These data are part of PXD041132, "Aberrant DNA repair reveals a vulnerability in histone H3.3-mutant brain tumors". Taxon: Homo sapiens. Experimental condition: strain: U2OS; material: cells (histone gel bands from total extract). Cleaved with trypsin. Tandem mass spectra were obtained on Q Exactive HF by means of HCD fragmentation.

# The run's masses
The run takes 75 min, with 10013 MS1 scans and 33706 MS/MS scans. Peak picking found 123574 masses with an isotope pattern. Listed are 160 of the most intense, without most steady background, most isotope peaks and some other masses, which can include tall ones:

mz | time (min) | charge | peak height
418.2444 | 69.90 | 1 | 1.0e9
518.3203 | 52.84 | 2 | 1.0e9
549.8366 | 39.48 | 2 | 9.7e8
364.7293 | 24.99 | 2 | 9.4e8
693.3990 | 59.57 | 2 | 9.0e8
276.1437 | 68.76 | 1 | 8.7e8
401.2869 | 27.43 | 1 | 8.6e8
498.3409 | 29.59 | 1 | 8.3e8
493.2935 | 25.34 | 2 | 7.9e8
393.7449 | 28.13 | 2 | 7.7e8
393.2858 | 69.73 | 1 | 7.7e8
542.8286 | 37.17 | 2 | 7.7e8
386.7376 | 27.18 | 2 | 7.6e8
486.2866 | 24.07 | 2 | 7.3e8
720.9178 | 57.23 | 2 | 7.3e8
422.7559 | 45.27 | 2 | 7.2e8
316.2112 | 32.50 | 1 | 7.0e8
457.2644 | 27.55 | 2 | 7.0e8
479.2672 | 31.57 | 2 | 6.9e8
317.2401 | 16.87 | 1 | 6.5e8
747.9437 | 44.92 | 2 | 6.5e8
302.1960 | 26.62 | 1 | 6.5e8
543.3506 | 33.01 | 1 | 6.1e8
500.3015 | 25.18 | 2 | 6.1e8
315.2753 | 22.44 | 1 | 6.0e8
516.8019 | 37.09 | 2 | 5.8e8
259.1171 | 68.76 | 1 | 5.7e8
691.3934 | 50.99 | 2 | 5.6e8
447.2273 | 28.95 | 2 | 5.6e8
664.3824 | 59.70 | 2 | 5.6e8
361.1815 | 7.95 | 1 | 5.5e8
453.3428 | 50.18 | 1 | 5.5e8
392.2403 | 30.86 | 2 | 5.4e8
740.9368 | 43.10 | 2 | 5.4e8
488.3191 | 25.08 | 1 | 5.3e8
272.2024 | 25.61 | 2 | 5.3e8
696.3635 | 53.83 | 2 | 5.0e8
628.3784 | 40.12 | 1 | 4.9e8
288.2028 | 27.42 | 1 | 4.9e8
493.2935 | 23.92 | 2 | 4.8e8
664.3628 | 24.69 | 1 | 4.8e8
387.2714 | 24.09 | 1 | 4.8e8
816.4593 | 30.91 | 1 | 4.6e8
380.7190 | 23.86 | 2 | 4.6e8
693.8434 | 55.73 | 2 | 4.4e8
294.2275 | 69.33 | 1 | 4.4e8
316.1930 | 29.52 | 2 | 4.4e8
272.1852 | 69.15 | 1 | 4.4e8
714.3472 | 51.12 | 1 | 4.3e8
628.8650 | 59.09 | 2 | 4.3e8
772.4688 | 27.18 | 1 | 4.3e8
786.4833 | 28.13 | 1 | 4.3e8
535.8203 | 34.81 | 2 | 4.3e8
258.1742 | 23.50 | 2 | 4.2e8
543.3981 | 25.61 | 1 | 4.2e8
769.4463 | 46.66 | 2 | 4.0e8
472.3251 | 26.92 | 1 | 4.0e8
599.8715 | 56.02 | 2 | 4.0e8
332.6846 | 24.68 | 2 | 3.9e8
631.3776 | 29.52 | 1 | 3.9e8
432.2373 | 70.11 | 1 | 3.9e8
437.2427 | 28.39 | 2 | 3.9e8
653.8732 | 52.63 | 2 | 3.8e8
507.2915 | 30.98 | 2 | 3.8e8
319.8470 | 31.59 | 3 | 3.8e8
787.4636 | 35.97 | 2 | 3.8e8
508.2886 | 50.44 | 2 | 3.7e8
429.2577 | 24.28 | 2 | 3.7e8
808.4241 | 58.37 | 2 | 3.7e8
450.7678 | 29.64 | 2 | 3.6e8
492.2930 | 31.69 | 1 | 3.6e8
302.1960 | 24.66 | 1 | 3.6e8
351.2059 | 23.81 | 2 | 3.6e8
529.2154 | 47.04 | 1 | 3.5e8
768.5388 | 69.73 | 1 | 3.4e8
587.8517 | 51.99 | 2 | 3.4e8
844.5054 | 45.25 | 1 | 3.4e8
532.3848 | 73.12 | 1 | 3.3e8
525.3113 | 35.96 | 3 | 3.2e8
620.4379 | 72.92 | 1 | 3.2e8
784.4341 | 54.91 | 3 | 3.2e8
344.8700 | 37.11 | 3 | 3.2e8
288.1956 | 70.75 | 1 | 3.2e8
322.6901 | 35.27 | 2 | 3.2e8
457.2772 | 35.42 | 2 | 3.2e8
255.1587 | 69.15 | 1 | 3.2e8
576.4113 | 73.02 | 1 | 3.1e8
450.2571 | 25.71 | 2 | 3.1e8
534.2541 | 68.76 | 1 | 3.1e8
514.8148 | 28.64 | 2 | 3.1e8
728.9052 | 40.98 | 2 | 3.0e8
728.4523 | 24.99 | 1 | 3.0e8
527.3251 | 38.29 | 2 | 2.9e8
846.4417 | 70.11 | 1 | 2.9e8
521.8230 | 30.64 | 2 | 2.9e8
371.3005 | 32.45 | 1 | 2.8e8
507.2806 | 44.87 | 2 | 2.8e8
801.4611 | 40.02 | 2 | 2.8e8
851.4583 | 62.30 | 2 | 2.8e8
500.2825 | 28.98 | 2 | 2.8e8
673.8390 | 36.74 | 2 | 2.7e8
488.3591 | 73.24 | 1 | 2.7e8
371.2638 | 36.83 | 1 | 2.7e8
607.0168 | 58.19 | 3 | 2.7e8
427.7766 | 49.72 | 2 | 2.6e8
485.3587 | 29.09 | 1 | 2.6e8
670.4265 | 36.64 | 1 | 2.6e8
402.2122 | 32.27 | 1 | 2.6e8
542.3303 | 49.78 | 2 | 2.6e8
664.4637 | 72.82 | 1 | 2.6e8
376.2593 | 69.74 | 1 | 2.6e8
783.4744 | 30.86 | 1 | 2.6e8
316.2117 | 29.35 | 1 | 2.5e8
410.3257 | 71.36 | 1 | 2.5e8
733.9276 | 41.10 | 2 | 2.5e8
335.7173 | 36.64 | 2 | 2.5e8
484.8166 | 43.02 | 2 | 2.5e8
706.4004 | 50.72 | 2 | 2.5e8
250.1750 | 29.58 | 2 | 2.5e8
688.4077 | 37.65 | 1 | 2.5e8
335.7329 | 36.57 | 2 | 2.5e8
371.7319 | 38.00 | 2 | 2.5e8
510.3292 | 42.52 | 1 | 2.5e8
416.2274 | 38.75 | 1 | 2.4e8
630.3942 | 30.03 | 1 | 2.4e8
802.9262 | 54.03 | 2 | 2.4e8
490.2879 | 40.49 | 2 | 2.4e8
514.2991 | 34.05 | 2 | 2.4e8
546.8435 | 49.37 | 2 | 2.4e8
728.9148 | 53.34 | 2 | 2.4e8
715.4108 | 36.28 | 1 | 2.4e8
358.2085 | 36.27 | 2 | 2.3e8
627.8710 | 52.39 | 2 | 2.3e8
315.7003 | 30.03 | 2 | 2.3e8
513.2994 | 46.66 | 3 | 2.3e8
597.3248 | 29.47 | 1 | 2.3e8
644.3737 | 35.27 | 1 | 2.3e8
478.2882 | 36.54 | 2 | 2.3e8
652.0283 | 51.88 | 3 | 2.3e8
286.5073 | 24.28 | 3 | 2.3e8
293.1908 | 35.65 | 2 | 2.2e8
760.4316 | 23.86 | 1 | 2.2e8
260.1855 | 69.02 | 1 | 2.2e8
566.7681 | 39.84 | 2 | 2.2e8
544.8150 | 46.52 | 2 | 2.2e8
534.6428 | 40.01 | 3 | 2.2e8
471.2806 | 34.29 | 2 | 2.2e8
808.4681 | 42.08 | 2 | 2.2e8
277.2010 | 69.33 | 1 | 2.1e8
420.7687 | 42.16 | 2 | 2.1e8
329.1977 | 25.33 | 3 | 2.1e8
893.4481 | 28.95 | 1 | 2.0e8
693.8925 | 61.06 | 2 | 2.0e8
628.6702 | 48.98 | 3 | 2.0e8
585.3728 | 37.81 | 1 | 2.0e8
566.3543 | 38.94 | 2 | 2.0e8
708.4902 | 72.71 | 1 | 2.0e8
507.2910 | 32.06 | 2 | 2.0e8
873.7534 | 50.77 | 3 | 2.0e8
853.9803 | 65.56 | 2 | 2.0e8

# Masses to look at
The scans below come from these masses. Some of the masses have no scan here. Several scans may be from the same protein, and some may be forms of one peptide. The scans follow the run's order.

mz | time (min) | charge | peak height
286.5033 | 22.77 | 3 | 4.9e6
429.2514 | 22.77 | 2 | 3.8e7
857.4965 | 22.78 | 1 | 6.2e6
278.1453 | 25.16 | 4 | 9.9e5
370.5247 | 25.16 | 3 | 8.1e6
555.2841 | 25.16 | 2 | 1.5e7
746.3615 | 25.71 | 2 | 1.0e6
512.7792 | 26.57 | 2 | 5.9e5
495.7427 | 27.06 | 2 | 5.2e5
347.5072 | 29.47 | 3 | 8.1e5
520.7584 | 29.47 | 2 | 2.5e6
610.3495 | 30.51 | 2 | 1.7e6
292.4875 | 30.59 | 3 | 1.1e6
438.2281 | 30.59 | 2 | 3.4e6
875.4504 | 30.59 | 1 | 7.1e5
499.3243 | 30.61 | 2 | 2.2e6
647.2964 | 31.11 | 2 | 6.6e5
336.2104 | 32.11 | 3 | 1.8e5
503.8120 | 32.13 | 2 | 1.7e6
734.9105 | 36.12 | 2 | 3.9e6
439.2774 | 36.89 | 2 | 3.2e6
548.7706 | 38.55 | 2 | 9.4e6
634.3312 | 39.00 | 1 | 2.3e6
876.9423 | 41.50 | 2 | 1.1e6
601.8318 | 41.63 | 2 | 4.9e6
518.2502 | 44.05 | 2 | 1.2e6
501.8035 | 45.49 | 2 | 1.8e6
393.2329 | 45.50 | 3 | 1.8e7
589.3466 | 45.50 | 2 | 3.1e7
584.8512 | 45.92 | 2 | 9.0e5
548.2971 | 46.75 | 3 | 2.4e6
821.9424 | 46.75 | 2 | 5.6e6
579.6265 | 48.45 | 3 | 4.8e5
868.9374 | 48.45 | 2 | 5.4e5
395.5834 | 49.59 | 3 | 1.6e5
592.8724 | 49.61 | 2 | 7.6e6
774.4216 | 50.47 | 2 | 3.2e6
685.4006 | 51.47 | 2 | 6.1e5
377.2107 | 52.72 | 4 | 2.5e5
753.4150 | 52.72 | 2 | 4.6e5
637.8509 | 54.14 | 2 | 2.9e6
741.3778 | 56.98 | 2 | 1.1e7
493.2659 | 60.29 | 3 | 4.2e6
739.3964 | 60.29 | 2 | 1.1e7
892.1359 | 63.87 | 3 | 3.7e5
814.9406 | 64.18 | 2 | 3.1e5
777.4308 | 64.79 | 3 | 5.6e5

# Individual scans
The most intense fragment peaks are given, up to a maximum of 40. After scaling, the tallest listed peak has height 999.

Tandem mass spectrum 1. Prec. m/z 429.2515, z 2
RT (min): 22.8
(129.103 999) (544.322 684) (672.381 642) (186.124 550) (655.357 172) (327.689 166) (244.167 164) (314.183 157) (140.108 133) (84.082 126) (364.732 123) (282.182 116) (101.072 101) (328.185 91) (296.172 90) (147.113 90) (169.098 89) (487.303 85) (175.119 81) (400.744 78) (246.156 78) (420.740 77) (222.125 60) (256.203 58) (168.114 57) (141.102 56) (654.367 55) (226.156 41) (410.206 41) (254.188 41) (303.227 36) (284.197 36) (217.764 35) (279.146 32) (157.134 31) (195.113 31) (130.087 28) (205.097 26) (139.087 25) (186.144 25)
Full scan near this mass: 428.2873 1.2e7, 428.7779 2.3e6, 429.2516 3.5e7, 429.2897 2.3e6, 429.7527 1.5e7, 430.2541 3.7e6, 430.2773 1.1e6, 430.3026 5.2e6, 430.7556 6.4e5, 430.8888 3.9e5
Putative peptide: GKQGGK(+56.03)AR
Chance of being right: 90%
Could also be: none
Annotation: 84.08 (Imm-K-NH3), 101.07 (Imm-Q), 168.11 (b2-H2O), 169.10 (b2-NH3), 175.12 (y1), 186.12 (b2), 246.16 (y2), 296.17 (b3-H2O), 314.18 (b3), 400.74 (y7^2+), 420.74 (parent-NH3^2+), 487.30 (y4), 544.32 (y5), 655.36 (y6-NH3), 672.38 (y6)

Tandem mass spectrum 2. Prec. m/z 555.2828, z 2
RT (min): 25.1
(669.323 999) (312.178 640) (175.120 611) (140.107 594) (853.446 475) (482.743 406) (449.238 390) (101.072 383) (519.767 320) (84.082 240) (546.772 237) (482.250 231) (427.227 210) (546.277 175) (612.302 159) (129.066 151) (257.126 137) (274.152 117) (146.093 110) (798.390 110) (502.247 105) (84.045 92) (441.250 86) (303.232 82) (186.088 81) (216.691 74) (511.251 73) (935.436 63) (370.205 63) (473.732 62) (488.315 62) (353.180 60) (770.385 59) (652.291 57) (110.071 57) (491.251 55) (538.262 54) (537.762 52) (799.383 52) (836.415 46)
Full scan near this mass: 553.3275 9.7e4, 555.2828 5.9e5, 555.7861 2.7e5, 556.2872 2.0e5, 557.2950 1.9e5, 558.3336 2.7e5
Putative peptide: AGQK(+56.03)GYHHR
Chance of being right: 90%
Could also be: none
Annotation: 84.05 (Imm-Q-NH3), 101.07 (a2), 110.07 (Imm-H), 129.07 (b2), 175.12 (y1), 186.09 (int. GQ), 257.13 (b3), 312.18 (y2), 427.23 (y6^2+), 441.25 (b4), 449.24 (y3), 482.74 (y7-NH3^2+), 491.25 (y7^2+), 511.25 (y8-NH3^2+), 519.77 (y8^2+), 546.28 (parent-H2O^2+), 546.77 (parent-NH3^2+), 612.30 (y4), 652.29 (y5-NH3), 669.32 (y5), 798.39 (b7), 836.42 (y6-NH3), 853.45 (y6)

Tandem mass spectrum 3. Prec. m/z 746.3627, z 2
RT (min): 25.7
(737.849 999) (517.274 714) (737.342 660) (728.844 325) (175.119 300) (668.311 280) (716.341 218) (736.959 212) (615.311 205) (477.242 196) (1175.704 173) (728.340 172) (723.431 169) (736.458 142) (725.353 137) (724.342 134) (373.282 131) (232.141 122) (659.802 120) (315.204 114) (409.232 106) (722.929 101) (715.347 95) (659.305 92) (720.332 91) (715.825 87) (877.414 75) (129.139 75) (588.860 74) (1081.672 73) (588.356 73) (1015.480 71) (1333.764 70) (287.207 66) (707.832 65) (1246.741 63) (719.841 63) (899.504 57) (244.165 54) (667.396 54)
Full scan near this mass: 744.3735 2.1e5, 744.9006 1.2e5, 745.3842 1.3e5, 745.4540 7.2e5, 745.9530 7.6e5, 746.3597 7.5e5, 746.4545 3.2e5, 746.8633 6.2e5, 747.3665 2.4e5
Putative peptide: RIETDERDSTNR
Chance of being right: 90%
Could also be: none
Annotation: 175.12 (y1), 477.24 (y4), 615.31 (b5), 659.31 (b11^2+), 659.80 (y11-NH3^2+), 668.31 (y11^2+), 737.85 (parent-NH3^2+), 877.41 (y7), 1015.48 (b8)

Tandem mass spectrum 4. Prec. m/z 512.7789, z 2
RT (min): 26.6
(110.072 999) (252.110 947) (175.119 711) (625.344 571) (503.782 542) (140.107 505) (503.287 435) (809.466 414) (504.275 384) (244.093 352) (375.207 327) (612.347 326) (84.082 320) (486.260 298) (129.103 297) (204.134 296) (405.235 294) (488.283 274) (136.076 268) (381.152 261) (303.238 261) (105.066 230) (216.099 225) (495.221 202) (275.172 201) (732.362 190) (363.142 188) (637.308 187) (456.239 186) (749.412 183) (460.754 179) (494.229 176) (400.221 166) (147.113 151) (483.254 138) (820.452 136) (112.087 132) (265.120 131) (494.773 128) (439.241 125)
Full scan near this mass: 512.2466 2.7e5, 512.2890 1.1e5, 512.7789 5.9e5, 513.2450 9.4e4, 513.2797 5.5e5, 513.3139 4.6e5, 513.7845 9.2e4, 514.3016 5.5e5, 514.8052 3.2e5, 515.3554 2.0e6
Putative peptide: SQK(+56.03)HK(+56.03)ER
Chance of being right: 90%
Could also be: none
Annotation: 110.07 (Imm-H), 112.09 (Imm-R-NH3), 175.12 (y1), 216.10 (b2), 400.22 (b3), 405.24 (y5^2+), 460.75 (y6-NH3^2+), 488.28 (y3), 625.34 (y4), 809.47 (y5)

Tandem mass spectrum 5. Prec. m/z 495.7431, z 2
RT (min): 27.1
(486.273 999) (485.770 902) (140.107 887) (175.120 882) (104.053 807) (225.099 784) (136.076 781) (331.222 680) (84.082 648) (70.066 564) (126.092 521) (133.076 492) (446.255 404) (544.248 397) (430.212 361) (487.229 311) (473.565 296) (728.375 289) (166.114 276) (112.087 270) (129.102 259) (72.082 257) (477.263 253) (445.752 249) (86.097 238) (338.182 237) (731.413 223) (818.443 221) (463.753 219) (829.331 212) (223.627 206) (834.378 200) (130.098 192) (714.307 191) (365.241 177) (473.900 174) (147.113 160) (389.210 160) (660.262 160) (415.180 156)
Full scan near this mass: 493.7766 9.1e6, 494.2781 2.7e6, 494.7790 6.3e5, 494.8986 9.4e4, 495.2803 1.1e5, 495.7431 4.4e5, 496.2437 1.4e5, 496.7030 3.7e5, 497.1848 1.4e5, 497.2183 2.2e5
Putative peptide: GGMK(+56.03)DDRR
Chance of being right: 90%
Could also be: none
Annotation: 104.05 (Imm-M), 112.09 (Imm-R-NH3), 175.12 (y1), 331.22 (y2), 430.21 (b4), 446.26 (y3), 487.23 (parent-NH3^2+), 544.25 (y4-NH3), 660.26 (b6), 728.38 (y5-NH3)

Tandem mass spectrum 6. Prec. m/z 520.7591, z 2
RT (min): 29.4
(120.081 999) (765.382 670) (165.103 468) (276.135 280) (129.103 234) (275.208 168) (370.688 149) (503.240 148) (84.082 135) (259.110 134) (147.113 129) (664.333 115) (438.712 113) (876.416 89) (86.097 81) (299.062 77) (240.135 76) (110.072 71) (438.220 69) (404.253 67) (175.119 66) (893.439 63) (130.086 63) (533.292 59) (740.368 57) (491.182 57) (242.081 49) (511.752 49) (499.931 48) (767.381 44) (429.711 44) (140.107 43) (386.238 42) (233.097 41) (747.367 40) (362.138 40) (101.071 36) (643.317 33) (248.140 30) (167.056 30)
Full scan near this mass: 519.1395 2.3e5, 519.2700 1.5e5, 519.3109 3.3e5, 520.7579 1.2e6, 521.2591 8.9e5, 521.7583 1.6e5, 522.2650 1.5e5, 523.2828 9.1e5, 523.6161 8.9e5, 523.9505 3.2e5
Putative peptide: FQTMEEKK
Chance of being right: 99%
Could also be: none
Annotation: 84.08 (Imm-K-NH3), 101.07 (Imm-Q), 120.08 (Imm-F), 129.10 (y1-H2O), 130.09 (y1-NH3), 147.11 (y1), 233.10 (int. TM), 248.14 (a2), 259.11 (b2-NH3), 275.21 (y2), 276.14 (b2), 362.14 (int. TME), 386.24 (y3-H2O), 404.25 (y3), 438.22 (y7-H2O^2+), 438.71 (y7-NH3^2+), 491.18 (int. TMEE), 511.75 (parent-H2O^2+), 533.29 (y4), 664.33 (y5), 747.37 (y6-H2O), 765.38 (y6), 876.42 (y7-NH3), 893.44 (y7)

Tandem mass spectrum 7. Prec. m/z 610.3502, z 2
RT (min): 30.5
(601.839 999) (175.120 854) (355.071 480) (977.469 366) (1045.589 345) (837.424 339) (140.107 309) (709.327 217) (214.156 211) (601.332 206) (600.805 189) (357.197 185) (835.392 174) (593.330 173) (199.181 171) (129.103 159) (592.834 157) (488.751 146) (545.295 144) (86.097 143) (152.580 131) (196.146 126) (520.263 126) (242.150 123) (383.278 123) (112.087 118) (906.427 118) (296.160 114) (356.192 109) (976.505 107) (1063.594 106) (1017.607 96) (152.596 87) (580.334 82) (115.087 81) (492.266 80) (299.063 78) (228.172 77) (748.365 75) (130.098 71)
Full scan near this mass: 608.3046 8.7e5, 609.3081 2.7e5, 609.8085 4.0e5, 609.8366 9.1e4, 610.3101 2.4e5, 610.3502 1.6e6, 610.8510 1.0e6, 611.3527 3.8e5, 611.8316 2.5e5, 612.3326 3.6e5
Putative peptide: LLRKGNYAER
Chance of being right: 90%
Could also be: none
Annotation: 86.10 (Imm-L/I), 112.09 (Imm-R-NH3), 175.12 (y1), 199.18 (a2), 383.28 (b3), 488.75 (y8-NH3^2+), 545.30 (y9-NH3^2+), 601.84 (parent-NH3^2+), 709.33 (y6), 837.42 (y7), 976.51 (y8-NH3), 1045.59 (b9)

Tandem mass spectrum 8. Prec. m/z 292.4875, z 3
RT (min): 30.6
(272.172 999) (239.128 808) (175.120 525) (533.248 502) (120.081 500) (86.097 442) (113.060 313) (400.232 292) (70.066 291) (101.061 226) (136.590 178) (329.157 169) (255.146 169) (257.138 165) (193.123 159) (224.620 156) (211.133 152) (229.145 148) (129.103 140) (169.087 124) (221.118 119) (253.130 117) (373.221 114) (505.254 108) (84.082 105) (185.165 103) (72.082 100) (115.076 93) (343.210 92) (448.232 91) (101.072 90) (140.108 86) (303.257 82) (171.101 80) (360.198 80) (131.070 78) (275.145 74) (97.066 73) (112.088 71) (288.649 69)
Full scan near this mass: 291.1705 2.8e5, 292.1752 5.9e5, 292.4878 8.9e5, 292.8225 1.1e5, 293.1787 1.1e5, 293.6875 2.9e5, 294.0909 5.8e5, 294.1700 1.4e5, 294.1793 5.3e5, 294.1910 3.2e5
Putative peptide: DRGFGAPR
Chance of being right: 99%
Could also be: none
Annotation: 70.07 (Imm-P), 112.09 (Imm-R-NH3), 120.08 (Imm-F), 136.59 (y2^2+), 175.12 (y1), 255.15 (y2-NH3), 272.17 (y2), 329.16 (b3), 343.21 (y3), 400.23 (y4), 505.25 (a5), 533.25 (b5)

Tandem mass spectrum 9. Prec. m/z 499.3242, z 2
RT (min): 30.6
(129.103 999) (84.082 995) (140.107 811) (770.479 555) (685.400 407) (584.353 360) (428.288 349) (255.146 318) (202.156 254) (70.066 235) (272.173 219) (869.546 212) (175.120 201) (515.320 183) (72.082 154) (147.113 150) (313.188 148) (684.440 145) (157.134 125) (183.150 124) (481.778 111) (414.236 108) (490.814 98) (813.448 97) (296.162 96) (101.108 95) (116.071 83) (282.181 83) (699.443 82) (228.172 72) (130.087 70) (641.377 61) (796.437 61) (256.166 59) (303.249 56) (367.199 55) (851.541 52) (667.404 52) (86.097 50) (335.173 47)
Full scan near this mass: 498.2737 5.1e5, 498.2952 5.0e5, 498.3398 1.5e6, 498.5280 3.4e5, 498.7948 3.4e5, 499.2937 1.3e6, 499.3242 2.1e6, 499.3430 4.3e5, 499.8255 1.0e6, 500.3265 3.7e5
Putative peptide: KLGK(+56.03)VAPTK
Chance of being right: 75%
Could also be: KVILNVPSK, probability 5%
Different peptides fit this precursor.
Annotation (best match): 70.07 (Imm-P), 72.08 (Imm-V), 84.08 (Imm-K-NH3), 86.10 (Imm-L/I), 101.11 (a1), 129.10 (y1-H2O), 130.09 (y1-NH3), 147.11 (y1), 282.18 (b3-NH3), 490.81 (parent-NH3^2+), 515.32 (y5), 699.44 (y6), 851.54 (b8), 869.55 (y8)

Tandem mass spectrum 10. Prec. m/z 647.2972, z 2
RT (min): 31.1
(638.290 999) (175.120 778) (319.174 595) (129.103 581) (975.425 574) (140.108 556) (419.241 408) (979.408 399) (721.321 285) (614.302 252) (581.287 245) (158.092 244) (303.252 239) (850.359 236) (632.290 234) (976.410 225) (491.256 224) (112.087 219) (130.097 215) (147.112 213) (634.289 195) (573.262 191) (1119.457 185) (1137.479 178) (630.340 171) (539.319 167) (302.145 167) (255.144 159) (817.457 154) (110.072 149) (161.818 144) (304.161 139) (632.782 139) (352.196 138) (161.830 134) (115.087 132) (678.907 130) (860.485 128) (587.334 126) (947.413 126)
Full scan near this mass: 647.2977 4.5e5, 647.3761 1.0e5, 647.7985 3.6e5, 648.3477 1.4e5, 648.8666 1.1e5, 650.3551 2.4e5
Putative peptide: ASREESWESGR
Chance of being right: 99%
Could also be: none
Annotation: 112.09 (Imm-R-NH3), 158.09 (y1-NH3), 175.12 (y1), 302.15 (y3-NH3), 319.17 (y3), 573.26 (b5), 634.29 (y5), 638.29 (parent-H2O^2+), 721.32 (y6), 850.36 (y7), 947.41 (a8), 975.43 (b8), 979.41 (y8), 1119.46 (b10)

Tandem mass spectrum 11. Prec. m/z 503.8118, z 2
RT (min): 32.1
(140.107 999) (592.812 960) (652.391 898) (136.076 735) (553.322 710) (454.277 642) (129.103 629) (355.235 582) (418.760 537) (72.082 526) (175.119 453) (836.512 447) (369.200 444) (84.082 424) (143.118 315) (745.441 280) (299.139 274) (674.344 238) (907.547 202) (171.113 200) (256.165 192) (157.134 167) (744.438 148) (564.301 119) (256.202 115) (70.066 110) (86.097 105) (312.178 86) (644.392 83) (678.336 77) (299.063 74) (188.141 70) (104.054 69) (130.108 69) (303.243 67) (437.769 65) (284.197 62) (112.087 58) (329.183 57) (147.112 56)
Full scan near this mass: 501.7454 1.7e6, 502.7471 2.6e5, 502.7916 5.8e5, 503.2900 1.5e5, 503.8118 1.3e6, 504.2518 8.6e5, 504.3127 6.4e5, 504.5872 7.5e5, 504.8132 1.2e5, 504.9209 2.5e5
Putative peptide: VAK(+56.03)VK(+56.03)GHR
Chance of being right: 90%
Could also be: none
Annotation: 72.08 (Imm-V), 112.09 (Imm-R-NH3), 143.12 (a2), 171.11 (b2), 175.12 (y1), 256.17 (int. AK(+56.03)), 256.20 (int. K(+56.03)V-CO), 284.20 (int. K(+56.03)V), 312.18 (y2), 355.24 (b3), 369.20 (y3), 418.76 (y6^2+), 454.28 (y7^2+), 553.32 (y4), 652.39 (y5), 836.51 (y6), 907.55 (y7)

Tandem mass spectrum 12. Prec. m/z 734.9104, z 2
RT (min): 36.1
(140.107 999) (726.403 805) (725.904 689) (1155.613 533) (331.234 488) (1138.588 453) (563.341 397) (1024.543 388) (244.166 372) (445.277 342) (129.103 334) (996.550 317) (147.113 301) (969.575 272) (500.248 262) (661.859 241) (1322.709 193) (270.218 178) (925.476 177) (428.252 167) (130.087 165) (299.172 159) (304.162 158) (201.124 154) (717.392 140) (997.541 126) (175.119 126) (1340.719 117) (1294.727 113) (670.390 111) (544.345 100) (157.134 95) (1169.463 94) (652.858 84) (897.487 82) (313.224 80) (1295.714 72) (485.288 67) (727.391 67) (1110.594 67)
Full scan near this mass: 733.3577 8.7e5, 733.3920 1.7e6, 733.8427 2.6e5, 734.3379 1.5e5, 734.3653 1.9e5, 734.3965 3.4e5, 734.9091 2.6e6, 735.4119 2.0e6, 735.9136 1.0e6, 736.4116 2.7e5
Putative peptide: EVDRPGSK(+56.03)VNK(+56.03)K
Chance of being right: 90%
Could also be: none
Annotation: 129.10 (y1-H2O), 130.09 (y1-NH3), 147.11 (y1), 201.12 (a2), 299.17 (int. NK(+56.03)), 313.22 (y2-H2O), 331.23 (y2), 428.25 (y3-NH3), 445.28 (y3), 485.29 (y8^2+), 500.25 (b4), 544.35 (y4), 563.34 (y9^2+), 652.86 (b11-H2O^2+), 661.86 (b11^2+), 670.39 (y11^2+), 725.90 (parent-H2O^2+), 726.40 (parent-NH3^2+), 925.48 (b8), 969.58 (y8), 996.55 (a9), 1024.54 (b9), 1110.59 (a10), 1138.59 (b10), 1322.71 (b11)

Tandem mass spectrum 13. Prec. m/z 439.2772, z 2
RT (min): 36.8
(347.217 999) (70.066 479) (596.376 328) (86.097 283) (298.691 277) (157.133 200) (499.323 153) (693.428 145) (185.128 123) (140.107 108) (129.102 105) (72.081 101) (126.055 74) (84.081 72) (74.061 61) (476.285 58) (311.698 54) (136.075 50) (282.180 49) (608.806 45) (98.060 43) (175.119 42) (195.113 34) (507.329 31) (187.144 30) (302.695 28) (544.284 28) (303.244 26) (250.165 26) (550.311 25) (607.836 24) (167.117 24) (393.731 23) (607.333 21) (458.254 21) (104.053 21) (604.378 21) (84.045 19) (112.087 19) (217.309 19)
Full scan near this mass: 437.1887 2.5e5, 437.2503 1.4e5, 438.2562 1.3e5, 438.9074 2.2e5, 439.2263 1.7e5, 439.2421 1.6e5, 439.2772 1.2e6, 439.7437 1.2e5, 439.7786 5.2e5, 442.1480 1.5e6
Putative peptide: no confident match

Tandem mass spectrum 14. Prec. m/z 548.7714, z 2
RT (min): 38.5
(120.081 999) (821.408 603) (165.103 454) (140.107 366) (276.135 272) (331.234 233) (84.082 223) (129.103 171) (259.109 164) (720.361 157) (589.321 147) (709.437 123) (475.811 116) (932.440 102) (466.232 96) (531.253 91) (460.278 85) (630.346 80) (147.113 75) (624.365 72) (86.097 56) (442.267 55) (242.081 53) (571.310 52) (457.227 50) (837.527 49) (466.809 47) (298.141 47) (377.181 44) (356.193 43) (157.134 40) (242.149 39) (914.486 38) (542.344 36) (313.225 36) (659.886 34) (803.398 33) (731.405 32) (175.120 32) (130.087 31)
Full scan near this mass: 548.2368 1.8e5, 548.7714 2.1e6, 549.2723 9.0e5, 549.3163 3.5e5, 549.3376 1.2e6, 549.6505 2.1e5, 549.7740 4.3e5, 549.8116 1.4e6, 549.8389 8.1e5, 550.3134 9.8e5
Relative to scan 6, the neutral mass is about 56.02 Da heavier. Shared peaks include that scan's b2 and y1. Shifted by that mass: scan 6's y2 to 331.23, y3 to 460.28, y4 to 589.32, y5 to 720.36, y6 to 821.41.
Putative peptide: FQTMEEK(+56.03)K
Chance of being right: 90%
Could also be: none
Annotation: 84.08 (Imm-K-NH3), 120.08 (Imm-F), 129.10 (y1-H2O), 130.09 (y1-NH3), 147.11 (y1), 259.11 (b2-NH3), 276.14 (b2), 313.23 (y2-H2O), 331.23 (y2), 377.18 (b3), 442.27 (y3-H2O), 460.28 (y3), 466.23 (y7-H2O^2+), 571.31 (y4-H2O), 589.32 (y4), 720.36 (y5), 803.40 (y6-H2O), 821.41 (y6), 932.44 (y7-NH3)

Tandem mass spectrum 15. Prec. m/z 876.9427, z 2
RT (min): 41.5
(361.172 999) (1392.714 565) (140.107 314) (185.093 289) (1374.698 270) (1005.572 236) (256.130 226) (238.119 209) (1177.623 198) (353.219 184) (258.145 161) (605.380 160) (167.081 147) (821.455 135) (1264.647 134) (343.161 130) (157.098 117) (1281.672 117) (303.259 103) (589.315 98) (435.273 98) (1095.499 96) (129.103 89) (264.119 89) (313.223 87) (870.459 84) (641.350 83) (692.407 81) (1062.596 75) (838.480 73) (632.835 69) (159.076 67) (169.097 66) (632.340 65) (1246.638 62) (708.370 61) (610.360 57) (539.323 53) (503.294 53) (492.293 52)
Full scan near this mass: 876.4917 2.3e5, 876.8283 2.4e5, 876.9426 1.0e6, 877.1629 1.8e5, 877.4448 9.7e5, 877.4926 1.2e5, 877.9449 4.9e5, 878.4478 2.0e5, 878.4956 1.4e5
Putative peptide: IK(+56.03)HGLSEK(+56.03)GDSQPSAS
Chance of being right: 90%
Could also be: none
Annotation: 157.10 (int. PS-CO), 159.08 (y2-H2O), 167.08 (int. PS-H2O), 185.09 (int. PS), 238.12 (int. PSA-H2O), 256.13 (int. PSA), 258.15 (int. GLS), 264.12 (y3), 343.16 (y4-H2O), 361.17 (y4), 435.27 (b3), 492.29 (b4), 503.29 (b8^2+), 589.32 (b10^2+), 605.38 (b5), 632.84 (b11^2+), 692.41 (b6), 821.46 (b7), 1005.57 (b8), 1062.60 (b9), 1177.62 (b10), 1246.64 (b11-H2O), 1264.65 (b11), 1374.70 (b12-H2O), 1392.71 (b12)

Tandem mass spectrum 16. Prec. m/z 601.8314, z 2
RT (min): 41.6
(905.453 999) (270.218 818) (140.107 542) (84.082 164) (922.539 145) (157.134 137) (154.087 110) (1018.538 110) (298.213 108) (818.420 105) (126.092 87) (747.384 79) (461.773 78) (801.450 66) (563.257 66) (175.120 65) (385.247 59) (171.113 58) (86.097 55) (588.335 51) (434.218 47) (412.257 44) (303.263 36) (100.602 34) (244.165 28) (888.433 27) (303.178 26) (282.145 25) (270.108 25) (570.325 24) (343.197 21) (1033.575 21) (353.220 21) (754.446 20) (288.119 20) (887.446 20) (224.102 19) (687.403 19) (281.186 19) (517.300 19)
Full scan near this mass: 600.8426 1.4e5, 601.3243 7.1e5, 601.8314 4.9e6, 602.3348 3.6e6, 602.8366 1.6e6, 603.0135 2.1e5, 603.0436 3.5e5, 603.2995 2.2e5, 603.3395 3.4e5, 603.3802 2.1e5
Putative peptide: K(+56.03)ISAK(+56.03)EMQR
Chance of being right: 85%
Could also be: none
Annotation: 86.10 (Imm-L/I), 157.13 (a1), 175.12 (y1), 270.22 (a2), 281.19 (b2-NH3), 298.21 (b2), 303.18 (y2), 343.20 (int. SAK(+56.03)), 385.25 (b3), 434.22 (y3), 563.26 (y4), 747.38 (y5), 818.42 (y6), 887.45 (y7-H2O), 888.43 (y7-NH3), 905.45 (y7), 1018.54 (y8)

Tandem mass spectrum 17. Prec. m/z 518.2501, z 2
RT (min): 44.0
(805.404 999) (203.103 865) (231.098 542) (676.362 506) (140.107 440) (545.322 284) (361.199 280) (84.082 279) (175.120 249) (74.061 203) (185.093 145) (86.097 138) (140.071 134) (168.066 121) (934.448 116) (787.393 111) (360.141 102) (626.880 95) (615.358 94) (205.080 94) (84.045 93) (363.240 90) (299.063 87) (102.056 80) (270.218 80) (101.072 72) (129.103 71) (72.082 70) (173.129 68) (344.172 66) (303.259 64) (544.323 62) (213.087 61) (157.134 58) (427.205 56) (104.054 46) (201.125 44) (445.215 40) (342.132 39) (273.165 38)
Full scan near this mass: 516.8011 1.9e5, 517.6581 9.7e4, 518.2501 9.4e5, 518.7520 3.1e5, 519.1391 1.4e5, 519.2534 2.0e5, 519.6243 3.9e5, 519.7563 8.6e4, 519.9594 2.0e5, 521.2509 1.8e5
Putative peptide: TEEMK(+56.03)WR
Chance of being right: 90%
Could also be: none
Annotation: 74.06 (a1), 84.05 (Imm-E-H2O), 102.06 (Imm-E), 104.05 (Imm-M), 175.12 (y1), 203.10 (a2), 213.09 (b2-H2O), 231.10 (b2), 342.13 (b3-H2O), 344.17 (y2-NH3), 360.14 (b3), 361.20 (y2), 427.21 (int. EMK(+56.03)-H2O), 445.22 (int. EMK(+56.03)), 545.32 (y3), 676.36 (y4), 787.39 (y5-H2O), 805.40 (y5), 934.45 (y6)

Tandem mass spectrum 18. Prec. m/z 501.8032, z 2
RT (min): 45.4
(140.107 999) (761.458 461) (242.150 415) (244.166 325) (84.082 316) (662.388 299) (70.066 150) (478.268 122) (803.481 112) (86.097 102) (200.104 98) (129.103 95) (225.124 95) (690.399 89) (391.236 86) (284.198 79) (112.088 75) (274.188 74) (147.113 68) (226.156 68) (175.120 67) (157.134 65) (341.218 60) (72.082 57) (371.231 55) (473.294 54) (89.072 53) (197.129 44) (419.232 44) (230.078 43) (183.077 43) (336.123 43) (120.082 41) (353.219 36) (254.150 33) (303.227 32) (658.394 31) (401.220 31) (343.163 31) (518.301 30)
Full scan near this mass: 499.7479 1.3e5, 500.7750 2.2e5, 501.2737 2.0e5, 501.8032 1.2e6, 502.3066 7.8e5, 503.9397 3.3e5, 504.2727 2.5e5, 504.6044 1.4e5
Putative peptide: GK(+56.03)VK(+56.03)SFPK
Chance of being right: 90%
Could also be: none
Annotation: 70.07 (Imm-P), 72.08 (Imm-V), 84.08 (Imm-K-NH3), 120.08 (Imm-F), 129.10 (y1-H2O), 147.11 (y1), 225.12 (b2-NH3), 226.16 (y2-H2O), 242.15 (b2), 244.17 (y2), 284.20 (int. K(+56.03)V), 341.22 (b3), 353.22 (int. VK(+56.03)S-H2O), 371.23 (int. VK(+56.03)S), 391.24 (y3), 401.22 (int. K(+56.03)SF-H2O), 419.23 (int. K(+56.03)SF), 473.29 (y7^2+), 478.27 (y4), 518.30 (int. VK(+56.03)SF), 662.39 (y5), 761.46 (y6)

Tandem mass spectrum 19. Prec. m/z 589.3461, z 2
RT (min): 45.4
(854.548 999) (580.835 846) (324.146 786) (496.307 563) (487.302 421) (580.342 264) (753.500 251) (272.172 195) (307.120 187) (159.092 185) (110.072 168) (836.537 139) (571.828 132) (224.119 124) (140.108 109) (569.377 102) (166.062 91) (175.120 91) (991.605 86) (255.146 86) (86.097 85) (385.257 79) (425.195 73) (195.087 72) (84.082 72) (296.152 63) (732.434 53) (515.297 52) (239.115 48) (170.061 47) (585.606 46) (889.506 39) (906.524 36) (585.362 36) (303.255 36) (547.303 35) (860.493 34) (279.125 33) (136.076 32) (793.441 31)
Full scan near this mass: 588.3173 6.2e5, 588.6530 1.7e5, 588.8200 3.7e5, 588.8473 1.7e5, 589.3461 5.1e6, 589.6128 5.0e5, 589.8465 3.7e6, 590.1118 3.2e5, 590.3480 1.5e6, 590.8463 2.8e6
Putative peptide: WHTK(+56.03)K(+56.03)LPR
Chance of being right: 90%
Could also be: none
Annotation: 86.10 (Imm-L/I), 110.07 (Imm-H), 159.09 (Imm-W), 175.12 (y1), 239.12 (int. HT), 255.15 (y2-NH3), 272.17 (y2), 296.15 (a2), 324.15 (b2), 385.26 (y3), 425.20 (b3), 487.30 (y7-H2O^2+), 496.31 (y7^2+), 569.38 (y4), 580.34 (parent-H2O^2+), 580.84 (parent-NH3^2+), 753.50 (y5), 793.44 (b5), 836.54 (y6-H2O), 854.55 (y6), 906.52 (b6), 991.61 (y7)

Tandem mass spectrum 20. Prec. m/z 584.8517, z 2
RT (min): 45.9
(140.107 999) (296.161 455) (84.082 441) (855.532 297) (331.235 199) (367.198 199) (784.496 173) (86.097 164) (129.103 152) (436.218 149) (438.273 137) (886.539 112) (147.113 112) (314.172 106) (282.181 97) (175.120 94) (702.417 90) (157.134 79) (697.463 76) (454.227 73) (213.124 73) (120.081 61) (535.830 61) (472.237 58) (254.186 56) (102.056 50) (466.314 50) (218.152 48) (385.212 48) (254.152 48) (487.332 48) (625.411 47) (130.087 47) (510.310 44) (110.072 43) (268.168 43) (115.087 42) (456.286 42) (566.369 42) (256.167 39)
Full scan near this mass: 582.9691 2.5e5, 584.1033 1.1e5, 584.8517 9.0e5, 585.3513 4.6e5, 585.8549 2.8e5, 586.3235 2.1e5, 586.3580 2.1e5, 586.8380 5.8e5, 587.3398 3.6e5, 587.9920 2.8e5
Putative peptide: EK(+56.03)ASLPGVK(+56.03)K
Chance of being right: 90%
Could also be: none
Annotation: 84.08 (Imm-K-NH3), 86.10 (Imm-L/I), 102.06 (a1), 129.10 (y1-H2O), 130.09 (y1-NH3), 147.11 (y1), 254.15 (int. PGV), 256.17 (int. K(+56.03)A), 268.17 (int. LPG), 296.16 (b2-H2O), 314.17 (b2), 331.24 (y2), 367.20 (b3-H2O), 385.21 (b3), 438.27 (int. PGVK(+56.03)), 454.23 (b4-H2O), 456.29 (int. K(+56.03)ASL), 472.24 (b4), 697.46 (y6), 784.50 (y7), 855.53 (y8)

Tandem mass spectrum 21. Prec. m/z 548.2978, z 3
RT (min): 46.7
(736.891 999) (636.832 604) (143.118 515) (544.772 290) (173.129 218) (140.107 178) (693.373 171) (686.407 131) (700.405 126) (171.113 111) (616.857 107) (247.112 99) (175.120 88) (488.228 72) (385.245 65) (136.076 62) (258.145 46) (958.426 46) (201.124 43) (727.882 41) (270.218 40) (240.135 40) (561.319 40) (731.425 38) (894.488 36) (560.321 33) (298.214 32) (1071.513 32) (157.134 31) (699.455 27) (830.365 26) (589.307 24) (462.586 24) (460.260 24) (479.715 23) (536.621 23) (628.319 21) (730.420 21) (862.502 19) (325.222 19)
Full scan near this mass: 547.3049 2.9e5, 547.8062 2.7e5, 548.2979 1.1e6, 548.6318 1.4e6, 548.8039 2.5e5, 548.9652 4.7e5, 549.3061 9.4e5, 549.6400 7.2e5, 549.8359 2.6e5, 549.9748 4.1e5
Putative peptide: GISIK(+56.03)LQEEERER
Chance of being right: 90%
Could also be: none
Annotation: 143.12 (a2), 171.11 (b2), 173.13 (int. IS-CO), 175.12 (y1), 201.12 (int. IS), 240.14 (b3-H2O), 258.15 (b3), 270.22 (int. IK(+56.03)-CO), 298.21 (int. IK(+56.03)), 385.25 (int. SIK(+56.03)), 460.26 (y3), 462.59 (y10^3+), 479.72 (y7-NH3^2+), 488.23 (y7^2+), 544.77 (y8^2+), 589.31 (y4), 628.32 (y9-NH3^2+), 636.83 (y9^2+), 693.37 (y10^2+), 727.88 (y11-H2O^2+), 736.89 (y11^2+), 830.37 (y6-NH3), 958.43 (y7-NH3), 1071.51 (y8-NH3)

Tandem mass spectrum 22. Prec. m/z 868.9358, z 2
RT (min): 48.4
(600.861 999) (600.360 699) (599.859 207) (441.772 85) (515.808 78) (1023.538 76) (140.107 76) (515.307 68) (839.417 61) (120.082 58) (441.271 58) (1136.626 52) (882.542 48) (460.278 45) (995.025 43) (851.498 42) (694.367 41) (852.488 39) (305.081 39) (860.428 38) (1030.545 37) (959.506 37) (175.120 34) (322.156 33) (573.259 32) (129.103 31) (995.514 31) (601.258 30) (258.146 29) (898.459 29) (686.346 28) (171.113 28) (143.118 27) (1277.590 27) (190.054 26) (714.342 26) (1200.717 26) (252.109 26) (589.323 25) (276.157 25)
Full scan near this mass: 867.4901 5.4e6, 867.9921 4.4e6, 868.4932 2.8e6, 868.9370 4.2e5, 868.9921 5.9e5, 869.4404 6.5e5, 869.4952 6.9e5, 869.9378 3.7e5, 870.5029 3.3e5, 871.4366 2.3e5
Putative peptide: WYNHIK(+56.03)SYEK(+56.03)EK
Chance of being right: 90%
Could also be: none
Annotation: 129.10 (y1-H2O), 258.15 (y2-H2O), 276.16 (y2), 322.16 (a2), 460.28 (y3), 573.26 (a4), 589.32 (y4), 601.26 (b4), 686.35 (a5), 694.37 (y10^2+), 714.34 (b5), 839.42 (y6), 860.43 (parent-NH3^2+), 898.46 (b6), 1023.54 (y7), 1136.63 (y8), 1277.59 (b9)

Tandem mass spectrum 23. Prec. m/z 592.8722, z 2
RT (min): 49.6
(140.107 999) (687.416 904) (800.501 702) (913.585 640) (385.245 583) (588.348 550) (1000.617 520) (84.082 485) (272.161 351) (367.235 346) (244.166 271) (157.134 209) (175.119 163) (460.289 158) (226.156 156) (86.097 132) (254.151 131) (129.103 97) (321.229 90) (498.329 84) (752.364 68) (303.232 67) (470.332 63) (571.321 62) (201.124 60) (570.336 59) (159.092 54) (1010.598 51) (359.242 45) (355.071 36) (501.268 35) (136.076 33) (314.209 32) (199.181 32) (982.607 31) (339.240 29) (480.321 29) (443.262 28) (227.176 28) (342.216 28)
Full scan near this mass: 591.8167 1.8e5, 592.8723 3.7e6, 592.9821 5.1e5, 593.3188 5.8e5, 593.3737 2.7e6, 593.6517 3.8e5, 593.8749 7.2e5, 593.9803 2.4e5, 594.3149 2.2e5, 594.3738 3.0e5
Putative peptide: K(+56.03)SLLVQTK(+56.03)R
Chance of being right: 90%
Could also be: none
Annotation: 86.10 (Imm-L/I), 157.13 (a1), 175.12 (y1), 199.18 (int. LL-CO), 201.12 (int. SL), 227.18 (int. LL), 244.17 (a2), 254.15 (b2-H2O), 272.16 (b2), 314.21 (int. SLL), 342.22 (y2-NH3), 359.24 (y2), 367.24 (b3-H2O), 385.25 (b3), 443.26 (y3-NH3), 460.29 (y3), 470.33 (a4), 480.32 (b4-H2O), 498.33 (b4), 570.34 (y4-H2O), 571.32 (y4-NH3), 588.35 (y4), 687.42 (y5), 800.50 (y6), 913.59 (y7), 982.61 (y8-H2O), 1000.62 (y8)

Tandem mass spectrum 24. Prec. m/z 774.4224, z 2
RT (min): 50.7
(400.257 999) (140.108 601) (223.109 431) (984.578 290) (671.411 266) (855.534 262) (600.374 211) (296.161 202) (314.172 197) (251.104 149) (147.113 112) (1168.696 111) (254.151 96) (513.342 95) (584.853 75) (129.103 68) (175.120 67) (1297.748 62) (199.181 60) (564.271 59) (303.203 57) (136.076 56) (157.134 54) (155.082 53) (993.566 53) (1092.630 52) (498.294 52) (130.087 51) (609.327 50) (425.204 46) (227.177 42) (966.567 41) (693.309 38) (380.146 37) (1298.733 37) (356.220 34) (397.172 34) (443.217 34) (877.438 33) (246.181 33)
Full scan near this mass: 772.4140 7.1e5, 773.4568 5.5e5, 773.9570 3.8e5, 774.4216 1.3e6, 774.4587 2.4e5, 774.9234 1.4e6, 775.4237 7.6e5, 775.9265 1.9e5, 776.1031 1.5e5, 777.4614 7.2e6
Putative peptide: SYEK(+56.03)EK(+56.03)ASLPGVK
Chance of being right: 90%
Could also be: none
Annotation: 129.10 (y1-H2O), 130.09 (y1-NH3), 136.08 (Imm-Y), 147.11 (y1), 155.08 (int. PG), 223.11 (a2), 246.18 (y2), 251.10 (b2), 254.15 (int. PGV), 296.16 (int. EK(+56.03)-H2O), 303.20 (y3), 314.17 (int. EK(+56.03)), 380.15 (b3), 400.26 (y4), 425.20 (int. EK(+56.03)E-H2O), 443.22 (int. EK(+56.03)E), 498.29 (int. K(+56.03)EK(+56.03)), 513.34 (y5), 564.27 (b4), 584.85 (y10^2+), 600.37 (y6), 671.41 (y7), 693.31 (b5), 855.53 (y8), 877.44 (b6), 966.57 (y9-H2O), 984.58 (y9), 1168.70 (y10), 1297.75 (y11)

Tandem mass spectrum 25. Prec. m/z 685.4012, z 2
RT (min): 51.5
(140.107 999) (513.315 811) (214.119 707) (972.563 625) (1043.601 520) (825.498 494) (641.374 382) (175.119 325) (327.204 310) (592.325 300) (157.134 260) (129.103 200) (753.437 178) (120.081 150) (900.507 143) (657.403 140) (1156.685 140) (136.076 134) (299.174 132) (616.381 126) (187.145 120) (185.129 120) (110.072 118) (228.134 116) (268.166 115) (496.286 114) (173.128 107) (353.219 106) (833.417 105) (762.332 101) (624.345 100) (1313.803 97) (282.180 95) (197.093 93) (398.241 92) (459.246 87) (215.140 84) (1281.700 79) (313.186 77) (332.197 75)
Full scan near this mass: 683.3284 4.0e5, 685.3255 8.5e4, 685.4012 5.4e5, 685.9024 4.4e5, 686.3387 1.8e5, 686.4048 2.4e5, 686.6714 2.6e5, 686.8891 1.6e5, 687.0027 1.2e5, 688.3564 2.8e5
Putative peptide: VNLAFK(+56.03)QPGK(+56.03)R
Chance of being right: 90%
Could also be: none
Annotation: 120.08 (Imm-F), 157.13 (int. LA-CO), 175.12 (y1), 185.13 (int. LA), 197.09 (b2-NH3), 214.12 (b2), 228.13 (int. NL), 299.17 (int. NLA), 313.19 (int. K(+56.03)Q), 327.20 (b3), 332.20 (int. FK(+56.03)), 398.24 (b4), 496.29 (y4-NH3), 513.32 (y4), 624.35 (y5-NH3), 641.37 (y5), 825.50 (y6), 972.56 (y7), 1043.60 (y8), 1156.69 (y9)

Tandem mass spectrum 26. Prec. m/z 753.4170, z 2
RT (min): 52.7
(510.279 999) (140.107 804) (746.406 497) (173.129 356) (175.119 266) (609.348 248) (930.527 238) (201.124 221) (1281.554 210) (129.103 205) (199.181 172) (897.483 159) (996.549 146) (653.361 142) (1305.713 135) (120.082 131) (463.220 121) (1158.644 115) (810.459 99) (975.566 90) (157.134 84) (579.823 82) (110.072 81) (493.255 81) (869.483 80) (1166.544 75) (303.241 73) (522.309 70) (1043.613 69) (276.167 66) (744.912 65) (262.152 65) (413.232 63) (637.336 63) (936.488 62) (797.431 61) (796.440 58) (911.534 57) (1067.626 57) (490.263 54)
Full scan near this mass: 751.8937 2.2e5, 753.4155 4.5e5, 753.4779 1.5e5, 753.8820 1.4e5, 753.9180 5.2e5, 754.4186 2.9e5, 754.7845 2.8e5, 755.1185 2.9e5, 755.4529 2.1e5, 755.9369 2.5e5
Putative peptide: SIFDLK(+56.03)HVPHTR
Chance of being right: 90%
Could also be: none
Annotation: 110.07 (Imm-H), 120.08 (Imm-F), 173.13 (a2), 175.12 (y1), 201.12 (b2), 276.17 (y2), 463.22 (b4), 490.26 (b8-NH3^2+), 493.26 (y4-NH3), 510.28 (y4), 522.31 (y8^2+), 579.82 (y9^2+), 609.35 (y5), 653.36 (y10^2+), 746.41 (y6), 897.48 (b7), 930.53 (y7), 996.55 (b8), 1043.61 (y8), 1158.64 (y9), 1305.71 (y10)

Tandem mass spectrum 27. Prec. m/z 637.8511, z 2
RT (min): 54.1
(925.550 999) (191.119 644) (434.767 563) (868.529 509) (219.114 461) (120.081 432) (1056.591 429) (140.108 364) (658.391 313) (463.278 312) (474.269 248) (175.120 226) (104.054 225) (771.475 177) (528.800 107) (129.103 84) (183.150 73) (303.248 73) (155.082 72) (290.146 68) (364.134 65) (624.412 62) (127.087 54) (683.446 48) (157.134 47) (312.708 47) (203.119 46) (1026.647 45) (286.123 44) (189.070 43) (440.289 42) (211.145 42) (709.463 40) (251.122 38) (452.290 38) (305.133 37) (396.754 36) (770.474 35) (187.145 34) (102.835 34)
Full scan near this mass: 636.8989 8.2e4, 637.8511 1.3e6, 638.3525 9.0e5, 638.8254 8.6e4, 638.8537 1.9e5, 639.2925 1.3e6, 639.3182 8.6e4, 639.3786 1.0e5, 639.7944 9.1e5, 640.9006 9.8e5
Putative peptide: AFMGPLK(+56.03)K(+56.03)DR
Chance of being right: 90%
Could also be: none
Annotation: 104.05 (Imm-M), 120.08 (Imm-F), 127.09 (int. GP-CO), 155.08 (int. GP), 175.12 (y1), 183.15 (int. PL-CO), 189.07 (int. MG), 191.12 (a2), 211.15 (int. PL), 219.11 (b2), 286.12 (int. MGP), 290.15 (y2), 434.77 (y6^2+), 452.29 (int. GPLK(+56.03)), 463.28 (y7^2+), 474.27 (y3), 528.80 (y8^2+), 658.39 (y4), 771.48 (y5), 868.53 (y6), 925.55 (y7), 1056.59 (y8)

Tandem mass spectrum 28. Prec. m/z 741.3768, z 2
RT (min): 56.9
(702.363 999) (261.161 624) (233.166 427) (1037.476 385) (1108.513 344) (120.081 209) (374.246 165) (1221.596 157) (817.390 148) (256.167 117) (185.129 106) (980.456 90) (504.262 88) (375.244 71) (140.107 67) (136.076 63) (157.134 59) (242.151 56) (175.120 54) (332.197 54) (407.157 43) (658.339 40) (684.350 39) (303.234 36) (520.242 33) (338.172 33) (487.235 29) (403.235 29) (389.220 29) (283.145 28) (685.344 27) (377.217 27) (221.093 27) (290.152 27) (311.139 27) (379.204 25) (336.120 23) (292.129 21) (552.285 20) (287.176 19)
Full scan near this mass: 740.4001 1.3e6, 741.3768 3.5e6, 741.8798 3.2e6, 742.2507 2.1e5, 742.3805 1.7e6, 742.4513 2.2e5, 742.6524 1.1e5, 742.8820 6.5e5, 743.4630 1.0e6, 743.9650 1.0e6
Putative peptide: LFLAGYDPTPTMR
Chance of being right: 99%
Could also be: none
Annotation: 120.08 (Imm-F), 136.08 (Imm-Y), 157.13 (int. LA-CO), 175.12 (y1), 185.13 (int. LA), 221.09 (int. GY), 233.17 (a2), 242.15 (int. LAG), 261.16 (b2), 292.13 (int. AGY), 332.20 (int. FLA), 336.12 (int. GYD), 374.25 (b3), 389.22 (int. FLAG), 407.16 (int. AGYD), 487.24 (y4-NH3), 504.26 (y4), 684.35 (y6-H2O), 702.36 (y6), 817.39 (y7), 980.46 (y8), 1037.48 (y9), 1108.51 (y10), 1221.60 (y11)

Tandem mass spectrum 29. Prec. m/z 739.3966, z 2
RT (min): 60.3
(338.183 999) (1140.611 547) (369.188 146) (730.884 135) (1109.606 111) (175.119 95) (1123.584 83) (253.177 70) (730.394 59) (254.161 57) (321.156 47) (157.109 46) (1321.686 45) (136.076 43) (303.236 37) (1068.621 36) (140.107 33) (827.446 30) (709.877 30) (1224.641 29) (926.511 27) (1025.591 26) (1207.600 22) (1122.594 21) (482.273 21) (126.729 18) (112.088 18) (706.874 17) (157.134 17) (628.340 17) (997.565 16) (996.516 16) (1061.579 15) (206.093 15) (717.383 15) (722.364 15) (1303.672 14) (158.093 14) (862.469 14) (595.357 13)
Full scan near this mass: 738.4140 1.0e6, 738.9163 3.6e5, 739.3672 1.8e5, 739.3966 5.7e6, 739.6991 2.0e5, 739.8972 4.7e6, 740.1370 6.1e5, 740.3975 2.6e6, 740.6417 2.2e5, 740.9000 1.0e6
Putative peptide: RPDLLTMVVDYR
Chance of being right: 99%
Could also be: none
Annotation: 112.09 (Imm-R-NH3), 136.08 (Imm-Y), 157.11 (y1-H2O), 158.09 (y1-NH3), 175.12 (y1), 254.16 (b2), 321.16 (y2-NH3), 338.18 (y2), 369.19 (b3), 482.27 (b4), 595.36 (b5), 730.39 (parent-H2O^2+), 730.88 (parent-NH3^2+), 827.45 (b7), 926.51 (b8), 996.52 (y8), 1025.59 (b9), 1109.61 (y9), 1122.59 (b10-H2O), 1123.58 (b10-NH3), 1140.61 (b10), 1207.60 (y10-NH3), 1224.64 (y10), 1303.67 (b11), 1321.69 (y11)

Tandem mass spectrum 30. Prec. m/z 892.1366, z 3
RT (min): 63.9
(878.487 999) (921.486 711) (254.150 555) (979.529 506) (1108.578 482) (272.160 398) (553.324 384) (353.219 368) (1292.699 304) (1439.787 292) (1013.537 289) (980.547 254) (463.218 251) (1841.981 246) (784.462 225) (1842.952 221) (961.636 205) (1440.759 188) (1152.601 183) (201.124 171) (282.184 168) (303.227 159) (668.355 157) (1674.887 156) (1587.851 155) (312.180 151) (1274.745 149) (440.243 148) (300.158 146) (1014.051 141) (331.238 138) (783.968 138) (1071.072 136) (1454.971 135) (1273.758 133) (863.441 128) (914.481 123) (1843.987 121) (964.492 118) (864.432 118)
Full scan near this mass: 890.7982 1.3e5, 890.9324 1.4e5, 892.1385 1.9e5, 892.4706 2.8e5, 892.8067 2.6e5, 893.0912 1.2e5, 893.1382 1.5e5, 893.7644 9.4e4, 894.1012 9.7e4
Putative peptide: AVTVYDK(+56.03)PASFFK(+56.03)ETPLDLQHR
Chance of being right: 90%
Could also be: none
Annotation: 201.12 (int. VT), 254.15 (b3-H2O), 272.16 (b3), 282.18 (int. K(+56.03)P), 300.16 (int. DK(+56.03)), 312.18 (y2), 353.22 (b4-H2O), 440.24 (y3), 463.22 (int. YDK(+56.03)), 553.32 (y4), 668.36 (y5), 864.43 (y14-NH3^2+), 878.49 (y7), 921.49 (y15^2+), 979.53 (y8), 1013.54 (y16^2+), 1071.07 (y17^2+), 1108.58 (y9), 1152.60 (y18^2+), 1292.70 (y10), 1439.79 (y11), 1841.98 (y15)

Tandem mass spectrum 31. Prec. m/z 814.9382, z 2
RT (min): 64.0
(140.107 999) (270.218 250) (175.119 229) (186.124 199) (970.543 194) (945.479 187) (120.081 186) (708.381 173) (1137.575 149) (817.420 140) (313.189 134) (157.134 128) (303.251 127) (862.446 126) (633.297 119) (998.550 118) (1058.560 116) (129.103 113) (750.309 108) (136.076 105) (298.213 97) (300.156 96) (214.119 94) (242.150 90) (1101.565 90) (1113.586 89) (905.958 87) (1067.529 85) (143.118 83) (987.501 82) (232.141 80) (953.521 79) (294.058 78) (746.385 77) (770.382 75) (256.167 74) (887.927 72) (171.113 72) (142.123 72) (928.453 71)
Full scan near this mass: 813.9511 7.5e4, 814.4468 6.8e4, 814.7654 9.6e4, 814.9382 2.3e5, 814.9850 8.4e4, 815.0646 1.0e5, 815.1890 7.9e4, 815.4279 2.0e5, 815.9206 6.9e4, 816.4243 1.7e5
Putative peptide: GLVDK(+56.03)LQALTGNEGR as its M+2 isotope
Chance of being right: 90%
Could also be: none
Annotation: 143.12 (a2), 171.11 (b2), 175.12 (y1), 232.14 (y2), 313.19 (int. LQA), 633.30 (y6), 746.39 (y7), 817.42 (y8), 928.45 (y9-NH3), 945.48 (y9), 1058.56 (y10)

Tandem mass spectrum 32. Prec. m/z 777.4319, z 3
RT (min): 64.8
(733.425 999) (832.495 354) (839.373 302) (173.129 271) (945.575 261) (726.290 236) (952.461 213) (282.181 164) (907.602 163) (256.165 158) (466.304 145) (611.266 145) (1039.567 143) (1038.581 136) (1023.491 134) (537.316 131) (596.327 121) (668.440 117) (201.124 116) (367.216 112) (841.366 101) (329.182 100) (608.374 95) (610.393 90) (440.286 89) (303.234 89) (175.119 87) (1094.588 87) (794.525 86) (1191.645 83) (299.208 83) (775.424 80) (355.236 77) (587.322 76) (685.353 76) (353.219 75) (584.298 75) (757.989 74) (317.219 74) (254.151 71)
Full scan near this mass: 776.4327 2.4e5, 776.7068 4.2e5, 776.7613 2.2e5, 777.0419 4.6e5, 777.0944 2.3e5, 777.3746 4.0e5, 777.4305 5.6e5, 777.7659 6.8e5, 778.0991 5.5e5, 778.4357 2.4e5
Putative peptide: SIQADGLVWGSSK(+56.03)LVPVGYGIK
Chance of being right: 40%
Could also be: none
Annotation: 173.13 (a2), 201.12 (b2), 254.15 (int. PVG), 299.21 (y3-H2O), 317.22 (y3), 329.18 (b3), 353.22 (int. VPVG), 367.22 (y7^2+), 587.32 (int. PVGYGI), 685.35 (b7), 733.43 (y7), 832.50 (y8), 945.58 (y9)

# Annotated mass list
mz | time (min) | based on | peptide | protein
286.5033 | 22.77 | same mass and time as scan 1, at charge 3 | GKQGGK(+56.03)AR | H2AC7 (or a close relative)
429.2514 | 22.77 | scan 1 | GKQGGK(+56.03)AR | H2AC7 (or a close relative)
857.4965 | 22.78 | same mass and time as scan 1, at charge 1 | GKQGGK(+56.03)AR | H2AC7 (or a close relative)
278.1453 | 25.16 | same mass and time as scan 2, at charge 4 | AGQK(+56.03)GYHHR | RPL3 (or a close relative)
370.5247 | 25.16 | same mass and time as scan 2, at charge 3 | AGQK(+56.03)GYHHR | RPL3 (or a close relative)
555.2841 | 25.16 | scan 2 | AGQK(+56.03)GYHHR | RPL3 (or a close relative)
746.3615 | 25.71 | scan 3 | RIETDERDSTNR | GTF2E1
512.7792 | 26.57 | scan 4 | SQK(+56.03)HK(+56.03)ER | ARK2N
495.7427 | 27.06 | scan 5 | GGMK(+56.03)DDRR | DDX5
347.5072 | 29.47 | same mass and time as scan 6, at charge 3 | FQTMEEKK | RPL3
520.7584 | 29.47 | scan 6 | FQTMEEKK | RPL3
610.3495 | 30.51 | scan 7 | LLRKGNYAER | H2AC18 (or a close relative)
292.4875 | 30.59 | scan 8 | DRGFGAPR | DDX5
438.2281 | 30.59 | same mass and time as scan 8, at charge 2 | DRGFGAPR | DDX5
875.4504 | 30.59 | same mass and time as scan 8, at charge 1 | DRGFGAPR | DDX5
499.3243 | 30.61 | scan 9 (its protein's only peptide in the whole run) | KLGK(+56.03)VAPTK (uncertain) | CWH43, if the peptide is right (rests on one peptide)
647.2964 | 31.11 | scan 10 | ASREESWESGR | LUC7L
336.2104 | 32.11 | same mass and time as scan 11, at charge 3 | VAK(+56.03)VK(+56.03)GHR | ARK2N
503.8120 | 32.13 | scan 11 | VAK(+56.03)VK(+56.03)GHR | ARK2N
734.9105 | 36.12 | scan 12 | EVDRPGSK(+56.03)VNK(+56.03)K | RPL3
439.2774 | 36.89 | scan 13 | no label | -
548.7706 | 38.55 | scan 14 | FQTMEEK(+56.03)K | RPL3
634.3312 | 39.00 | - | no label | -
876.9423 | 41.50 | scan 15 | IK(+56.03)HGLSEK(+56.03)GDSQPSAS | OCIAD2
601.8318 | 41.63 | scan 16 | K(+56.03)ISAK(+56.03)EMQR | SDF4
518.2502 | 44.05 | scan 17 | TEEMK(+56.03)WR | PTGES2
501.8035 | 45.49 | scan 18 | GK(+56.03)VK(+56.03)SFPK | RPL3
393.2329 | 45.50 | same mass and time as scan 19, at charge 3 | WHTK(+56.03)K(+56.03)LPR | RPL3 (or a close relative)
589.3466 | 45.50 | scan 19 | WHTK(+56.03)K(+56.03)LPR | RPL3 (or a close relative)
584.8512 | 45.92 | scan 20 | EK(+56.03)ASLPGVK(+56.03)K | EEF1B2
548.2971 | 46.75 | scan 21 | GISIK(+56.03)LQEEERER | RPS17
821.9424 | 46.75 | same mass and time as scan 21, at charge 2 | GISIK(+56.03)LQEEERER | RPS17
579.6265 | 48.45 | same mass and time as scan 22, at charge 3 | WYNHIK(+56.03)SYEK(+56.03)EK | EEF1B2
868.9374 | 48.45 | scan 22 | WYNHIK(+56.03)SYEK(+56.03)EK | EEF1B2
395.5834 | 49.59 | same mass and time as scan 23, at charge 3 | K(+56.03)SLLVQTK(+56.03)R | RPL3
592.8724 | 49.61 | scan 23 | K(+56.03)SLLVQTK(+56.03)R | RPL3
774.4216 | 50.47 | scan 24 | SYEK(+56.03)EK(+56.03)ASLPGVK | EEF1B2
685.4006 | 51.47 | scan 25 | VNLAFK(+56.03)QPGK(+56.03)R | VPS26A
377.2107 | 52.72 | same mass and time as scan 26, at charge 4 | SIFDLK(+56.03)HVPHTR | WDR73
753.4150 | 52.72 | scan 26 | SIFDLK(+56.03)HVPHTR | WDR73
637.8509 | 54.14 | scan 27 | AFMGPLK(+56.03)K(+56.03)DR | RPL3
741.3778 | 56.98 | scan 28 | LFLAGYDPTPTMR | VPS26A
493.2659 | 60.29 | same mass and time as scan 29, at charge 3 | RPDLLTMVVDYR | PEA15
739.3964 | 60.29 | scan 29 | RPDLLTMVVDYR | PEA15
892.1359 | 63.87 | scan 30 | AVTVYDK(+56.03)PASFFK(+56.03)ETPLDLQHR | ALG1
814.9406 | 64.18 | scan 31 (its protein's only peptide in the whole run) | GLVDK(+56.03)LQALTGNEGR as its M+2 isotope | CIAPIN1 (rests on one peptide)
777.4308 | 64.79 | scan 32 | SIQADGLVWGSSK(+56.03)LVPVGYGIK (only a guess) | EEF1B2, if the peptide is right

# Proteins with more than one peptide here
- Scans 2, 6, 12, 14, 18, 19, 23 and 27: 7 peptides of Large ribosomal subunit protein uL3 (RPL3, P39023). These scans cover residues 27-34, 59-70, 235-242, 269-277, 349-357 and 379-396 of its 403 residues. 2 of the peptides could also come from a close relative.
- Scans 4 and 11: 2 peptides of Protein ARK2N (ARK2N, Q96B23). These scans cover residues 168-182 of its 404 residues.
- Scans 5 and 8: 2 peptides of Probable ATP-dependent RNA helicase DDX5 (DDX5, P17844). These scans cover residues 13-20 and 487-494 of its 614 residues.
- Scans 20, 22 and 24: 3 peptides of Elongation factor 1-beta (EEF1B2, P24534). These scans cover residues 55-74 of its 225 residues. Scan 32 may belong here too.
- Scans 25 and 28: 2 peptides of Vacuolar protein sorting-associated protein 26A (VPS26A, O75436). These scans cover residues 52-62 and 250-262 of its 327 residues.